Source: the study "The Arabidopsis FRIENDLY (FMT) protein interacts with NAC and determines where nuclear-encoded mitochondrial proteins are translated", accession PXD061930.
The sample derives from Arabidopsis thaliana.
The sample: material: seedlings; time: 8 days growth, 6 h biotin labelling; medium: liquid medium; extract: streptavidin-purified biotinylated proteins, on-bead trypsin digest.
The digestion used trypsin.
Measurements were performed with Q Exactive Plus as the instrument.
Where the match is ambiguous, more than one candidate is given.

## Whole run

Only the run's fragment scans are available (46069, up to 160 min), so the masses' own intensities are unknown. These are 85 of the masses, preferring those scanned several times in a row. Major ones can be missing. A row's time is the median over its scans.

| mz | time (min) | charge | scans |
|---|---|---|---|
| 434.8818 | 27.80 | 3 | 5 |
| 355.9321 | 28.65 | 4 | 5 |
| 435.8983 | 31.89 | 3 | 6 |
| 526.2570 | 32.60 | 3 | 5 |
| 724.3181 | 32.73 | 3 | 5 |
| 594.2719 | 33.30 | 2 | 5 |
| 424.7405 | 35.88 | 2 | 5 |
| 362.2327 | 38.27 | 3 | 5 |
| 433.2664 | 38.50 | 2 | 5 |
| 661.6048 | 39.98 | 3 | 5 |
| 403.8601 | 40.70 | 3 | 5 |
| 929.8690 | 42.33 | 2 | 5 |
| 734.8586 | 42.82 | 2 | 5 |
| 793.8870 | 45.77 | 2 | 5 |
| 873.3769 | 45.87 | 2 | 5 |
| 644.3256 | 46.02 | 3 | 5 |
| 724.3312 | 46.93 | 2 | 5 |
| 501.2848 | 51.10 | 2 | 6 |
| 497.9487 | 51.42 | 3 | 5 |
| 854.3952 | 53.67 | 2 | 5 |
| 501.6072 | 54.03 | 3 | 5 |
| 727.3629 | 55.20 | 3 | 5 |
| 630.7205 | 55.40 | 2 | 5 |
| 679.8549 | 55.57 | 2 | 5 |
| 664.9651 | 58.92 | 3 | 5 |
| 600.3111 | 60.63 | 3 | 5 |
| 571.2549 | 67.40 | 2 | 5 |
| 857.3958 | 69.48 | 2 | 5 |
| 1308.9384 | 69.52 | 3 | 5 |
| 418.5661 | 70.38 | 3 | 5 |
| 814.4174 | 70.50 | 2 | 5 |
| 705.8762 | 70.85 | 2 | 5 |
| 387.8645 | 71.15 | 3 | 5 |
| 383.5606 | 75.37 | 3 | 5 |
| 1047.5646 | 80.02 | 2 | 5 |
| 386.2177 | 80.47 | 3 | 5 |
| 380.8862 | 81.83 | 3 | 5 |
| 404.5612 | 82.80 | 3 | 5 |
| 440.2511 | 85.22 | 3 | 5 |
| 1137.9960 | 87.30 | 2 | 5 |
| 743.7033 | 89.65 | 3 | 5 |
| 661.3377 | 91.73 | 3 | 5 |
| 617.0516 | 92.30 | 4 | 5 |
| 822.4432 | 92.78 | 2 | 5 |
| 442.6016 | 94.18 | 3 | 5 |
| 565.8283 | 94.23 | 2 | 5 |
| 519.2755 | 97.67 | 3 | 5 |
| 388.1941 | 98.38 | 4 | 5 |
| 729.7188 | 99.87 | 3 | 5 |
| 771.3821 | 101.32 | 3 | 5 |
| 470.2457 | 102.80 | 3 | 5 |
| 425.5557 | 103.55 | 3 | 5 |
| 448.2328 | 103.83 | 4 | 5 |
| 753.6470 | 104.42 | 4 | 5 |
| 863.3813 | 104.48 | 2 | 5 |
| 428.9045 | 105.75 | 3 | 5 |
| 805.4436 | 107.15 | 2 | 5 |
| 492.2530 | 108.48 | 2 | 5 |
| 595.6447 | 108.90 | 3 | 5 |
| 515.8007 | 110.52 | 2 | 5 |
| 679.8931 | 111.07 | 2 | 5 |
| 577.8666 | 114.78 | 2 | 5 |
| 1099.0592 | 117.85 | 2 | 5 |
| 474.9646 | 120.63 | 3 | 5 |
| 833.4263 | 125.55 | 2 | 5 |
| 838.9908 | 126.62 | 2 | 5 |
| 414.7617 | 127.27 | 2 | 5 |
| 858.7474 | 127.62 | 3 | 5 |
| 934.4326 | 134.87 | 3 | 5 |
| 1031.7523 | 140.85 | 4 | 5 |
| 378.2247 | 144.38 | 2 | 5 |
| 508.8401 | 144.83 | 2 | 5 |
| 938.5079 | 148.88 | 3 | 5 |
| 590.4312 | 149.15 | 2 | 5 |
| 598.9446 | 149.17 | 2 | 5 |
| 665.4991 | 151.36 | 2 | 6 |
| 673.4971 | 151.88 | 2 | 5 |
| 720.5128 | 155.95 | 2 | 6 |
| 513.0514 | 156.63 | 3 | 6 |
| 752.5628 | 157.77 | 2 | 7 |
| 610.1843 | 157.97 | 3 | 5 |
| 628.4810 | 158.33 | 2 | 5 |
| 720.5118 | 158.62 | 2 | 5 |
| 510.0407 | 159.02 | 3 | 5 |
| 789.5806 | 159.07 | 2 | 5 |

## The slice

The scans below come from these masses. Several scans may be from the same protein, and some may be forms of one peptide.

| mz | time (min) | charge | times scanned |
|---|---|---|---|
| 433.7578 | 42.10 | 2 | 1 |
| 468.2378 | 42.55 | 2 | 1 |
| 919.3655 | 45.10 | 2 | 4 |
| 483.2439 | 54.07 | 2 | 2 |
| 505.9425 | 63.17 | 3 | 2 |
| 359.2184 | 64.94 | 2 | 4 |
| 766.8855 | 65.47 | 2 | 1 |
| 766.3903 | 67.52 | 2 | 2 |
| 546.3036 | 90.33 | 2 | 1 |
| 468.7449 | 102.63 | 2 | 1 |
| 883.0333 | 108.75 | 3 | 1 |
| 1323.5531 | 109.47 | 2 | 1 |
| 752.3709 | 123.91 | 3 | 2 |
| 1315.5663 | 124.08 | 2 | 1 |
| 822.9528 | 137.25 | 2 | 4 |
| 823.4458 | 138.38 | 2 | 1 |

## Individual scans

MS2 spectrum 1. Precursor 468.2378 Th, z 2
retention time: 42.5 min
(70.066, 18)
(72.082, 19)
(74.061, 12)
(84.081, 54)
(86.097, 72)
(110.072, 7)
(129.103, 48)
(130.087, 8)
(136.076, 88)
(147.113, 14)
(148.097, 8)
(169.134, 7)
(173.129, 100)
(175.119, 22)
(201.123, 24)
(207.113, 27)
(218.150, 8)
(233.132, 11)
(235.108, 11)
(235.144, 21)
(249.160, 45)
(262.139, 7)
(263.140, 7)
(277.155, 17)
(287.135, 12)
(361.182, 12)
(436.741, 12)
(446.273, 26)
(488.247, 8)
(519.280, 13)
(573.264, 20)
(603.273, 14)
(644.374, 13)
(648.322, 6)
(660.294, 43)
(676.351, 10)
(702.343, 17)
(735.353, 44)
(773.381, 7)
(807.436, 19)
Fragment assignments:
  84.08 imm(K-NH3)
  86.10 imm(L/I)
  129.10 y1-H2O
  130.09 y1-NH3
  147.11 y1
  173.13 a2
  201.12 b2
  262.14 y2
  519.28 y5
  648.32 y6
  735.35 y7
Peptide call: SLSEGSLDK, probability 0.99
Protein: Dynamin-2A (DRP2A, Q9SE83) (or a close relative)

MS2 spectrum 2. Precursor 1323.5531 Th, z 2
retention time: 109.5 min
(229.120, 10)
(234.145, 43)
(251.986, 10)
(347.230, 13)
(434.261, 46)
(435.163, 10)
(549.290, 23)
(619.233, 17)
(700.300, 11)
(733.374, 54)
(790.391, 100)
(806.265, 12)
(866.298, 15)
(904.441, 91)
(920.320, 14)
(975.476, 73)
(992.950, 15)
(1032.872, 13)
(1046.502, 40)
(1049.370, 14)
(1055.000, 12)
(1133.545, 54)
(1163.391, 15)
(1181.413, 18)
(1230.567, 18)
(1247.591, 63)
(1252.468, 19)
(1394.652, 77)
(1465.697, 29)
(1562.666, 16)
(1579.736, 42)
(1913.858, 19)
Fragment assignments:
  234.15 y2
  347.23 y3
  434.26 y4
  549.29 y5
  619.23 b8
  733.37 y7
  790.39 y8
  904.44 y9
  975.48 y10
  1046.50 y11
  1049.37 b11-H2O
  1133.55 y12
  1163.39 b12-H2O
  1181.41 b12
  1230.57 y13-NH3
  1247.59 y13
  1252.47 b13
  1394.65 y14
  1465.70 y15
  1579.74 y16
Peptide call: ASGGSSGDDWM[Oxidation]NAFNSAANGPSDSLSK, probability 0.98
Protein: Dynamin-2A (DRP2A, Q9SE83)

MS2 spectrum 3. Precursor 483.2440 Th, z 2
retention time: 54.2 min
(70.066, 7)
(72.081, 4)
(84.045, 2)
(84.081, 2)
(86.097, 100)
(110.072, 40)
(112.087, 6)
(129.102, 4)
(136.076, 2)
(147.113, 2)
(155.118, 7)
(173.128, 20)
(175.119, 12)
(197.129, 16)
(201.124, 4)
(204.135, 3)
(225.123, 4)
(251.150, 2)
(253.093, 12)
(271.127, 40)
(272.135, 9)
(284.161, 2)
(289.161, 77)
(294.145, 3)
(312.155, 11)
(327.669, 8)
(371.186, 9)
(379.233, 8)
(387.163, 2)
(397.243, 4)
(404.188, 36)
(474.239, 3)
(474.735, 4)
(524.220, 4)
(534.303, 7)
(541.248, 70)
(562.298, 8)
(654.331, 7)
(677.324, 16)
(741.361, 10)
Fragment assignments:
  84.05 a1
  86.10 imm(L/I)
  110.07 imm(H)
  112.09 imm(R-NH3)
  173.13 internal LS-CO
  175.12 y1
  197.13 a2
  201.12 internal LS
  225.12 b2
  251.15 internal IH
  253.09 internal HD
  271.13 y4++
  272.14 y2-NH3
  284.16 a3
  289.16 y2
  294.15 b3-H2O
  312.16 b3
  327.67 y5++
  371.19 y6++
  387.16 y3-NH3
  404.19 y3
  474.24 parent-H2O++
  474.74 parent-NH3++
  524.22 y4-NH3
  534.30 a5
  541.25 y4
  562.30 b5
  654.33 y5
  677.32 b6
  741.36 y6
Peptide call: [Gln->pyro-Glu]-QLSIHDNR, probability 0.99
Protein: Dynamin-2A (DRP2A, Q9SE83) (or a close relative)

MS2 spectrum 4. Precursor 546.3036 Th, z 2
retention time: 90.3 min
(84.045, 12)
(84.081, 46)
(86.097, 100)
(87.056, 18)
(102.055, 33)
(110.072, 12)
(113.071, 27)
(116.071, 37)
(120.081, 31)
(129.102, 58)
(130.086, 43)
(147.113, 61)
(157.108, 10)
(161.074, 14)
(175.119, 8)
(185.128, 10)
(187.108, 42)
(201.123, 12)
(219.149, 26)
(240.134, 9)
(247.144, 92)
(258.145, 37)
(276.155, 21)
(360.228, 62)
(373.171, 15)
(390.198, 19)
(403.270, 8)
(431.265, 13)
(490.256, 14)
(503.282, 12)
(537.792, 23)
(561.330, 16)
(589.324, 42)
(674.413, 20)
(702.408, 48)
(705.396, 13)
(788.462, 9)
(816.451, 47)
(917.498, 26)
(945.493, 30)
Fragment assignments:
  84.05 imm(E-H2O)
  84.08 imm(K-NH3)
  86.10 imm(L/I)
  87.06 imm(N)
  102.06 imm(E)
  120.08 imm(F)
  129.10 y1-H2O
  130.09 y1-NH3
  147.11 y1
  219.15 internal FV-CO
  247.14 internal FV
  258.15 y2-H2O
  276.16 y2
  360.23 internal FVL
  373.17 y3-NH3
  390.20 y3
  490.26 b3
  503.28 y4
  537.79 parent-NH3++
  561.33 a4
  589.32 b4
  674.41 a5
  702.41 b5
  816.45 b6
  917.50 a7
  945.49 b7
Peptide call: RWFVLNEK, probability 0.99
Protein: Dynamin-2A (DRP2A, Q9SE83) (or a close relative)

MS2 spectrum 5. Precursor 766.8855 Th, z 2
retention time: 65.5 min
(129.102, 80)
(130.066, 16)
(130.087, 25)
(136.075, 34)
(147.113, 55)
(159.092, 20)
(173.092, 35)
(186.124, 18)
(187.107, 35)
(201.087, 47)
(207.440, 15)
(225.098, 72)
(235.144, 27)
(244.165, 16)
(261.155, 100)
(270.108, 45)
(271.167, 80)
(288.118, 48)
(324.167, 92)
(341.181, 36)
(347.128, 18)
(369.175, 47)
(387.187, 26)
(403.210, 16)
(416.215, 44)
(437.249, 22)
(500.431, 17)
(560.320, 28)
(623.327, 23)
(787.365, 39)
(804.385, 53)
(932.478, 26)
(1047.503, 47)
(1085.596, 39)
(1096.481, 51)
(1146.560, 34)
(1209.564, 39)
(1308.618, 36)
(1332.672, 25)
Fragment assignments:
  129.10 y1-H2O
  130.09 y1-NH3
  147.11 y1
  159.09 imm(W)
  173.09 a2
  187.11 internal SV
  201.09 b2
  261.16 y2
  270.11 b3-H2O
  288.12 b3
  369.18 b4-H2O
  387.19 b4
  560.32 y4
  623.33 y10++
  787.37 y6-NH3
  804.39 y6
  932.48 y7
  1047.50 y8
  1146.56 y9
  1332.67 y11
Peptide call: AESVVDKN[Deamidated]EWINK, probability 0.95
Protein: Dynamin-2A (DRP2A, Q9SE83)

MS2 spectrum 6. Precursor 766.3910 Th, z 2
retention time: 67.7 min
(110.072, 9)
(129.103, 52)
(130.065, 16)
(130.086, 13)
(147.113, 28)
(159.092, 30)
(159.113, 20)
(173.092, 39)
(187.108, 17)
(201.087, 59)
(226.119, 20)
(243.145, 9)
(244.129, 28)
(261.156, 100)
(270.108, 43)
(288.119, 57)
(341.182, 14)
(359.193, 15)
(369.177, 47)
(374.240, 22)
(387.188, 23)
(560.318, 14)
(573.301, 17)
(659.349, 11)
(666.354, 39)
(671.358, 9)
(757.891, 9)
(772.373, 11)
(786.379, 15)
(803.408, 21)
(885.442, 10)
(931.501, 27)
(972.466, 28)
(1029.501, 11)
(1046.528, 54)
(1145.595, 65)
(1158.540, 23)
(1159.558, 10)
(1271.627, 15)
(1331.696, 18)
Against scan 5, the neutral mass is about 0.99 Da lighter. Recurring here: scan 5's b2, b3, b4, y1, y2 and y4. Moved by the same mass: that scan's y6 to 803.41, y7 to 931.50, y8 to 1046.53, y9 to 1145.60, y11 to 1331.70.
Fragment assignments:
  129.10 y1-H2O
  130.09 y1-NH3
  147.11 y1
  159.09 imm(W)
  159.11 internal SV-CO
  173.09 a2
  187.11 internal SV
  201.09 b2
  243.15 y2-H2O
  244.13 y2-NH3
  261.16 y2
  270.11 b3-H2O
  288.12 b3
  359.19 a4
  369.18 b4-H2O
  374.24 y3
  387.19 b4
  560.32 y4
  573.30 y9++
  666.35 y11++
  671.36 y5-H2O
  786.38 y6-NH3
  803.41 y6
  931.50 y7
  972.47 b9
  1029.50 y8-NH3
  1046.53 y8
  1145.60 y9
  1158.54 b10
  1271.63 b11
  1331.70 y11
Peptide call: AESVVDKNEWINK, probability 0.99
Protein: Dynamin-2A (DRP2A, Q9SE83)

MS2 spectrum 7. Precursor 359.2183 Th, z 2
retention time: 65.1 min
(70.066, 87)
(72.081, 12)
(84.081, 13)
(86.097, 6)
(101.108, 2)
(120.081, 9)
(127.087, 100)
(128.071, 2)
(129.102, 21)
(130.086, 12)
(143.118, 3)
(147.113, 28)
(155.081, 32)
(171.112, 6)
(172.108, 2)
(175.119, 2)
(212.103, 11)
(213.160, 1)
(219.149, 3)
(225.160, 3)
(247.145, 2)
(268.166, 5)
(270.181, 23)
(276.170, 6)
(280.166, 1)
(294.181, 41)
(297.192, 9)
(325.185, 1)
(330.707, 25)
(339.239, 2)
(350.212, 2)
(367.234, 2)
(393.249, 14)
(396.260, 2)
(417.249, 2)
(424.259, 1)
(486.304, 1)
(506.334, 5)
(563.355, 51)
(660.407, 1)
Fragment assignments:
  70.07 imm(P)
  72.08 imm(V)
  84.08 imm(K-NH3)
  86.10 imm(L/I)
  101.11 imm(K)
  120.08 imm(F)
  127.09 a2
  129.10 y1-H2O
  130.09 y1-NH3
  143.12 internal GL-CO
  147.11 y1
  155.08 b2
  171.11 internal GL
  212.10 b3
  213.16 internal LV
  219.15 internal VF-CO
  247.15 internal VF
  268.17 internal PGL
  270.18 internal GLV
  276.17 y2-H2O
  294.18 y2
  297.19 a4
  325.19 b4
  330.71 y6++
  350.21 parent-H2O++
  367.23 internal PGLV
  393.25 y3
  396.26 a5
  417.25 internal GLVF
  424.26 b5
  506.33 y4
  563.36 y5
  660.41 y6
Peptide call: GPGLVFK, probability 0.99
Protein: Dynamin-2A (DRP2A, Q9SE83) (or a close relative)

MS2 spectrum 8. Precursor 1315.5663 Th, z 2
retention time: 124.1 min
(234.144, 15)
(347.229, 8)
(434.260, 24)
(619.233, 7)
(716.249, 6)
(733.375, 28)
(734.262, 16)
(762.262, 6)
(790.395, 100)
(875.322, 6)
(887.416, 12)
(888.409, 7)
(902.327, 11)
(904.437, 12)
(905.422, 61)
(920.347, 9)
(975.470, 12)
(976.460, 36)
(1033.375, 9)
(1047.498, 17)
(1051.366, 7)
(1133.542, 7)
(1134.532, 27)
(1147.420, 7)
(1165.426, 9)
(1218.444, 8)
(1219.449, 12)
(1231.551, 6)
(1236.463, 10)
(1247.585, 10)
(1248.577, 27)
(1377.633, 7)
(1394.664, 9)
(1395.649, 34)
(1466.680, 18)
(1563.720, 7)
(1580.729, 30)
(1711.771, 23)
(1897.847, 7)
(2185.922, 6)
Relative to scan 2, the neutral mass is about 15.97 Da lighter. Shared peaks include that scan's y4, y7, y8, y9, y10, y12, y13 and y14. Shifted by that mass: scan 2's b12 to 1165.43.
Fragment assignments:
  234.14 y2
  347.23 y3
  434.26 y4
  619.23 b8
  716.25 b9-H2O
  733.38 y7
  734.26 b9
  790.40 y8
  887.42 y9-NH3
  902.33 b10-H2O
  904.44 y9
  920.35 b10
  975.47 y10
  1033.38 b11-H2O
  1051.37 b11
  1133.54 y12
  1147.42 b12-H2O
  1165.43 b12
  1218.44 b13-H2O
  1219.45 b13-NH3
  1236.46 b13
  1247.59 y13
  1377.63 y14-NH3
  1394.66 y14
Peptide call: ASGGSSGDDWMNAFNSAANGPSDSLSK, probability 0.90
Protein: Dynamin-2A (DRP2A, Q9SE83)

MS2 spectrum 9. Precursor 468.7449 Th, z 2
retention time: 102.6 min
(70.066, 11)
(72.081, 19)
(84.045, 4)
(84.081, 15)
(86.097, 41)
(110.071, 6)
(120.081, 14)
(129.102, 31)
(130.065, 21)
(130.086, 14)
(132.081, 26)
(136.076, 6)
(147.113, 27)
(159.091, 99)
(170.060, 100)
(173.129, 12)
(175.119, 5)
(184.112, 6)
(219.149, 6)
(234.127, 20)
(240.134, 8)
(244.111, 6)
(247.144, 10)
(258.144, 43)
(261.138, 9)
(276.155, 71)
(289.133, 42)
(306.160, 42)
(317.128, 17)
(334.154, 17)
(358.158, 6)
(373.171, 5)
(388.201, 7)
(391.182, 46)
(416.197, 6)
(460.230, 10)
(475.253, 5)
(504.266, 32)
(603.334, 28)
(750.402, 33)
Fragment assignments:
  72.08 imm(V)
  84.05 imm(E-H2O)
  84.08 imm(K-NH3)
  86.10 imm(L/I)
  120.08 imm(F)
  129.10 y1-H2O
  130.09 y1-NH3
  147.11 y1
  159.09 imm(W)
  219.15 internal FV-CO
  247.14 internal FV
  258.14 y2-H2O
  276.16 y2
  306.16 a2
  334.15 b2
  358.16 internal LN[Deamidated]E
  373.17 y3-H2O
  391.18 y3
  460.23 parent-NH3++
  475.25 internal FVLN[Deamidated]
  504.27 y4
  603.33 y5
  750.40 y6
Peptide call: WFVLN[Deamidated]EK, probability 0.99
Protein: Dynamin-2A (DRP2A, Q9SE83) (or a close relative)

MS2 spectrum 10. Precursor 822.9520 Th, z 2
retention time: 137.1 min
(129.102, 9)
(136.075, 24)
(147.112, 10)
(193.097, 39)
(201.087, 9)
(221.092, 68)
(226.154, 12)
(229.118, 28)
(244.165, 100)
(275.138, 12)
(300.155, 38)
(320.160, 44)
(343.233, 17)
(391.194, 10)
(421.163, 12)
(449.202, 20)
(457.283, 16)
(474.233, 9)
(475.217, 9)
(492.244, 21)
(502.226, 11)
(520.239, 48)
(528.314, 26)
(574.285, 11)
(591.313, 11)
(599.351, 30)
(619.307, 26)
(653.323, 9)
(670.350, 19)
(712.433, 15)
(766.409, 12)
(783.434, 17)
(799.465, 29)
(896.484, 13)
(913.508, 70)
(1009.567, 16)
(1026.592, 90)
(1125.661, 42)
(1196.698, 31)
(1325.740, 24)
Fragment assignments:
  129.10 y1-H2O
  136.08 imm(Y)
  147.11 y1
  193.10 a2
  201.09 internal EA
  221.09 b2
  226.15 y2-H2O
  229.12 internal VE
  244.17 y2
  300.16 internal VEA
  320.16 b3
  343.23 y3
  449.20 b4
  492.24 a5
  502.23 b5-H2O
  520.24 b5
  528.31 y5
  591.31 a6
  599.35 y6
  619.31 b6
  712.43 y7
  799.47 y8
  896.48 y9-NH3
  913.51 y9
  1009.57 y10-NH3
  1026.59 y10
  1125.66 y11
  1196.70 y12
  1325.74 y13
Peptide call: GYVEAVLNSLAANVPK, probability 0.99
Protein: Dynamin-2A (DRP2A, Q9SE83) (or a close relative)

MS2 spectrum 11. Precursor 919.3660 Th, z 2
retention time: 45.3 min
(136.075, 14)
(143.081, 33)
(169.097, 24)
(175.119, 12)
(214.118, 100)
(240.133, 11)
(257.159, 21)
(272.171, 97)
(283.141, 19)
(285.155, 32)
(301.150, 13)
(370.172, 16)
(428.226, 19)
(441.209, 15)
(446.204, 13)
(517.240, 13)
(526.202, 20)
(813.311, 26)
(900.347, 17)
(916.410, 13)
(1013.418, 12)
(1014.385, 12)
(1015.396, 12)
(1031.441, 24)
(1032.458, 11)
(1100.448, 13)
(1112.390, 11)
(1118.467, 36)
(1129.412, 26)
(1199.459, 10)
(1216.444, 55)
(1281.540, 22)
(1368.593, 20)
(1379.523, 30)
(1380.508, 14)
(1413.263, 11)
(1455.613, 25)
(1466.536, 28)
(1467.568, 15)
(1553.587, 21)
Fragment assignments:
  136.08 imm(Y)
  143.08 b2
  175.12 y1
  214.12 b3
  257.16 a4
  272.17 y2
  285.16 b4
  301.15 internal AAAS
  428.23 y4-H3PO4
  441.21 b6-H2O
  526.20 y4
  813.31 y7
  900.35 y8
  916.41 y9-H3PO4
  1014.39 y9
  1015.40 y9 isotope
  1031.44 y10-H3PO4
  1112.39 y10-NH3
  1118.47 y11-H3PO4
  1129.41 y10
  1216.44 y11
  1281.54 y12-H3PO4
  1379.52 y12
  1455.61 y14-H3PO4
  1466.54 y13
  1553.59 y14
Peptide call: AAAASSYSDNSGTESS[Phospho]PR, probability 0.95
Protein: Dynamin-2A (DRP2A, Q9SE83)

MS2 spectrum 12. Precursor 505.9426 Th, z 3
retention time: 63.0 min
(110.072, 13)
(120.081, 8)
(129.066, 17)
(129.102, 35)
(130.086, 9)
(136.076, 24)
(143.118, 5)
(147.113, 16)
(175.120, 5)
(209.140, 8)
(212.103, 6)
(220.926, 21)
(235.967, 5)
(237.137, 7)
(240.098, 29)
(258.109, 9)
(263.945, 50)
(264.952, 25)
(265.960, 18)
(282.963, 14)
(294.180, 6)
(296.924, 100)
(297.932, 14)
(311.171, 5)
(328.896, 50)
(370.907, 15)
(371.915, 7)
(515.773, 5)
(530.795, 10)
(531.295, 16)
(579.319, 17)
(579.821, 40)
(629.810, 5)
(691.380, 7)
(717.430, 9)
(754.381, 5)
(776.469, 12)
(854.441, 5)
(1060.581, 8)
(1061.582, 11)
Fragment assignments:
  120.08 imm(F)
  129.10 y1-H2O
  130.09 y1-NH3
  147.11 y1
  294.18 y2
  515.77 y10-NH3++
  717.43 y7
Peptide call: KAN[Deamidated]GPDSKGPGLVFK, probability 0.50; else other, probability 0.50
Protein: Dynamin-2A (DRP2A, Q9SE83), if the peptide is right

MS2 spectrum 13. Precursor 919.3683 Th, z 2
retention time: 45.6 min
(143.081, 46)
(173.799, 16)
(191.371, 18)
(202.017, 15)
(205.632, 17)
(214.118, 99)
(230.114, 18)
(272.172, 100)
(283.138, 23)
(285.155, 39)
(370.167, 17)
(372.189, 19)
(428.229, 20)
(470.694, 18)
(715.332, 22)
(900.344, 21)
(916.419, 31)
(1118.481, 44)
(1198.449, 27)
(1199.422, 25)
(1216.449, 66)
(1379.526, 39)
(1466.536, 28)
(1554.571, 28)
Same precursor as scan 11 and at about the same time. Recurring here: scan 11's b2, b3, b4, y2, y8, y11, y12 and y13.
Fragment assignments:
  143.08 b2
  214.12 b3
  230.11 internal AAS
  272.17 y2
  285.16 b4
  372.19 b5
  428.23 y4-H3PO4
  715.33 y7-H3PO4
  900.34 y8
  916.42 y9-H3PO4
  1118.48 y11-H3PO4
  1198.45 y11-H2O
  1199.42 y11-NH3
  1216.45 y11
  1379.53 y12
  1466.54 y13
Peptide call: AAAASSYSDNSGTESS[Phospho]PR, probability 0.95
Protein: Dynamin-2A (DRP2A, Q9SE83)

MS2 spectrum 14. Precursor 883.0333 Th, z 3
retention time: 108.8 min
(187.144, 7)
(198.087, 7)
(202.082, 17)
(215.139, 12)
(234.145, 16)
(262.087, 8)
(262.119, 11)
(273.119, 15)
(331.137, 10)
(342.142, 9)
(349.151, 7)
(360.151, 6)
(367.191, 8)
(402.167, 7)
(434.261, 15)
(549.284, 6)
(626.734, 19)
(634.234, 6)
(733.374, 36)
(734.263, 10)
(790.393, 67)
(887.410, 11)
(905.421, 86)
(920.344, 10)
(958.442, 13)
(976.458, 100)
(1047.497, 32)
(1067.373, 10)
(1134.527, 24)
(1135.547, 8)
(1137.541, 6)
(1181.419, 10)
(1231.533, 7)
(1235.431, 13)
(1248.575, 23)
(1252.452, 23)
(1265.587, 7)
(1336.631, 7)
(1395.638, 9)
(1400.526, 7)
Against scan 2, the neutral mass is about 0.99 Da heavier. Shared peaks include that scan's b12, b13, y2, y4, y5, y7 and y8. Moved by the same mass: scan 2's y9 to 905.42, y10 to 976.46, y11 to 1047.50, y12 to 1134.53, y13 to 1248.58.
Fragment assignments:
  198.09 b3-H2O
  202.08 internal NS
  234.15 y2
  262.09 internal M[Oxidation]N
  262.12 internal FN
  273.12 b4
  331.14 internal FNS-H2O
  342.14 b5-H2O
  349.15 internal FNS
  360.15 b5
  367.19 y7++
  434.26 y4
  549.28 y5
  733.37 y7
  734.26 b9
  790.39 y8
  887.41 y9-H2O
  905.42 y9
  920.34 b10
  958.44 y10-H2O
  976.46 y10
  1047.50 y11
  1067.37 b11
  1134.53 y12
  1181.42 b12
  1231.53 y13-NH3
  1235.43 b13-NH3
  1248.58 y13
  1252.45 b13
  1395.64 y14
Peptide call: ASGGSSGDDWM[Oxidation]NAFNSAAN[Deamidated]GPSDSLSK, probability 0.90; else ASGGSSGDDW[Oxidation]MNAFNSAAN[Deamidated]GPSDSLSK, probability 0.05
Protein: Dynamin-2A (DRP2A, Q9SE83)

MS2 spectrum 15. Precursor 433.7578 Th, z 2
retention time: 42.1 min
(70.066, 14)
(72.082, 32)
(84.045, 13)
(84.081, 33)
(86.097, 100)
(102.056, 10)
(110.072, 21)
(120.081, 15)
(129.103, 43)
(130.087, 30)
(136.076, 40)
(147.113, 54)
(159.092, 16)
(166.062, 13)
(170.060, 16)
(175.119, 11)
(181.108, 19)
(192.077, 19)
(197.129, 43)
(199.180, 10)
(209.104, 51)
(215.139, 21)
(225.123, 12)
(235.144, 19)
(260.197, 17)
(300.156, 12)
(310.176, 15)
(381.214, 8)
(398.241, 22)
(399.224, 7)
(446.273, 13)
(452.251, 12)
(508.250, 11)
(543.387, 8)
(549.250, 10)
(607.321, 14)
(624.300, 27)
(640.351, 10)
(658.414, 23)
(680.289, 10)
Fragment assignments:
  72.08 imm(V)
  84.08 imm(K-NH3)
  86.10 imm(L/I)
  110.07 imm(H)
  129.10 y1-H2O
  130.09 y1-NH3
  147.11 y1
  181.11 a2
  209.10 b2
  260.20 y2
  300.16 internal N[Deamidated]AL
  398.24 y7++
  399.22 internal N[Deamidated]ALV
  508.25 b5
  543.39 y5
  607.32 b6
  658.41 y6
Peptide call: AHN[Deamidated]ALVLK, probability 0.99
Protein: Dynamin-2A (DRP2A, Q9SE83) (or a close relative)

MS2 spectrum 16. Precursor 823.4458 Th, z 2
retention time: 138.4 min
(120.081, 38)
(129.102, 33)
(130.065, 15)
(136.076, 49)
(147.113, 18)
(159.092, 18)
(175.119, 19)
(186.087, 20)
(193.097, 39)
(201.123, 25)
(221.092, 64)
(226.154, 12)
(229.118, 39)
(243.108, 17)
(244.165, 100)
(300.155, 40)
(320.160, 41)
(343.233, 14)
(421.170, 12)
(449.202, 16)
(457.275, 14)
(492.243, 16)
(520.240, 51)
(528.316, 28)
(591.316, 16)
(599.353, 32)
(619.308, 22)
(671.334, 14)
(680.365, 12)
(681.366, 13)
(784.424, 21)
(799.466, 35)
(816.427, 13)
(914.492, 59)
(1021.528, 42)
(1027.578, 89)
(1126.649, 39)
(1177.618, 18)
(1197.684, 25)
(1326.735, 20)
Compared with scan 10, the neutral mass is about 0.99 Da heavier. Shared peaks include scan 10's b5, b6, y1, y2, y3, y5, y6 and y8. Moved by the same mass: scan 10's y9 to 914.49, y10 to 1027.58, y11 to 1126.65, y12 to 1197.68, y13 to 1326.74.
Fragment assignments:
  129.10 y1-H2O
  136.08 imm(Y)
  147.11 y1
  186.09 internal AN
  193.10 a2
  201.12 internal SL
  221.09 b2
  226.15 y2-H2O
  229.12 internal VE
  244.17 y2
  300.16 internal VEA
  320.16 b3
  343.23 y3
  449.20 b4
  457.28 y4
  492.24 a5
  520.24 b5
  528.32 y5
  591.32 a6
  599.35 y6
  619.31 b6
  799.47 y8
  914.49 y9
  1027.58 y10
  1126.65 y11
  1197.68 y12
  1326.74 y13
Peptide call: GYVEAVLN[Deamidated]SLAANVPK, probability 0.99
Protein: Dynamin-2A (DRP2A, Q9SE83) (or a close relative)

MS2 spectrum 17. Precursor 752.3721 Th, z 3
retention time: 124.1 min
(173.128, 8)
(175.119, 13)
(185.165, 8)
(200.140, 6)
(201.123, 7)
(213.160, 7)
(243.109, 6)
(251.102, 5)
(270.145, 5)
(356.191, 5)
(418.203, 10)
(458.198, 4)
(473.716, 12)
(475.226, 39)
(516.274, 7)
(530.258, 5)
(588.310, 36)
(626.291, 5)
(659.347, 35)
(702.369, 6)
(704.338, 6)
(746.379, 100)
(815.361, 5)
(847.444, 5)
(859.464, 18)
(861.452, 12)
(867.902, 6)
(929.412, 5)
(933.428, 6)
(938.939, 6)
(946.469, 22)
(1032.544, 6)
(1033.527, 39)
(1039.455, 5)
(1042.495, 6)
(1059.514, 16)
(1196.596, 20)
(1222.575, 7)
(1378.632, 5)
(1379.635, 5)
Fragment assignments:
  173.13 internal SI-CO
  175.12 y1
  200.14 b2
  201.12 internal SI
  243.11 internal NQ
  251.10 internal YS
  356.19 internal LNQ
  418.20 y3
  458.20 y4-NH3
  473.72 b8++
  475.23 y4
  530.26 b9++
  588.31 y5
  659.35 y6
  746.38 y7
  859.46 y8
  1033.53 y10
  1042.50 b9-NH3
  1059.51 b9
  1196.60 y11
  1222.58 b10
  1378.63 b12-H2O
  1379.64 b12-H2O isotope
Peptide call: AKEDM[Oxidation]LNQLYSSISAIGNER, probability 0.75; else SKEDMLNQLYSSISAIGNER, probability 0.20
Protein: Dynamin-2A (DRP2A, Q9SE83), if the peptide is right

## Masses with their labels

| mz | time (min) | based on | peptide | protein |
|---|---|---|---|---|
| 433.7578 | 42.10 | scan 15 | AHN[Deamidated]ALVLK | DRP2A (or a close relative) |
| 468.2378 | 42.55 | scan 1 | SLSEGSLDK | DRP2A (or a close relative) |
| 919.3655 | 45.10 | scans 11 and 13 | AAAASSYSDNSGTESS[Phospho]PR | DRP2A |
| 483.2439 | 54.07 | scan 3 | [Gln->pyro-Glu]-QLSIHDNR | DRP2A (or a close relative) |
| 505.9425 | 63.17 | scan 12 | KAN[Deamidated]GPDSKGPGLVFK (uncertain) | DRP2A, if the peptide is right |
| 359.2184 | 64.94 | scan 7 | GPGLVFK | DRP2A (or a close relative) |
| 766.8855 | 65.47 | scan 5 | AESVVDKN[Deamidated]EWINK | DRP2A |
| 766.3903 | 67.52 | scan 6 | AESVVDKNEWINK | DRP2A |
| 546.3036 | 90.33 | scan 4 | RWFVLNEK | DRP2A (or a close relative) |
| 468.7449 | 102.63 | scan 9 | WFVLN[Deamidated]EK | DRP2A (or a close relative) |
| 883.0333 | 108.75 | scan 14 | ASGGSSGDDWM[Oxidation]NAFNSAAN[Deamidated]GPSDSLSK (site uncertain) | DRP2A |
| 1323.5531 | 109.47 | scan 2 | ASGGSSGDDWM[Oxidation]NAFNSAANGPSDSLSK | DRP2A |
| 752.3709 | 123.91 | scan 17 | AKEDM[Oxidation]LNQLYSSISAIGNER (uncertain) | DRP2A, if the peptide is right |
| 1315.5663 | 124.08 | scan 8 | ASGGSSGDDWMNAFNSAANGPSDSLSK | DRP2A |
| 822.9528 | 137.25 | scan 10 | GYVEAVLNSLAANVPK | DRP2A (or a close relative) |
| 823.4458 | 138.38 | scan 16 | GYVEAVLN[Deamidated]SLAANVPK | DRP2A (or a close relative) |

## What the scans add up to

- Scans 1, 2, 3, 4, 5, 6, 7, 8, 9, 10, 11, 13, 14, 15 and 16: 10 peptides of Dynamin-2A (DRP2A, Q9SE83). These scans cover residues 592-599, 651-657, 670-690, 710-718, 739-754 and 814-866 of its 914 residues. 7 of the peptides could also come from a close relative. Scans 12 and 17 may belong here too.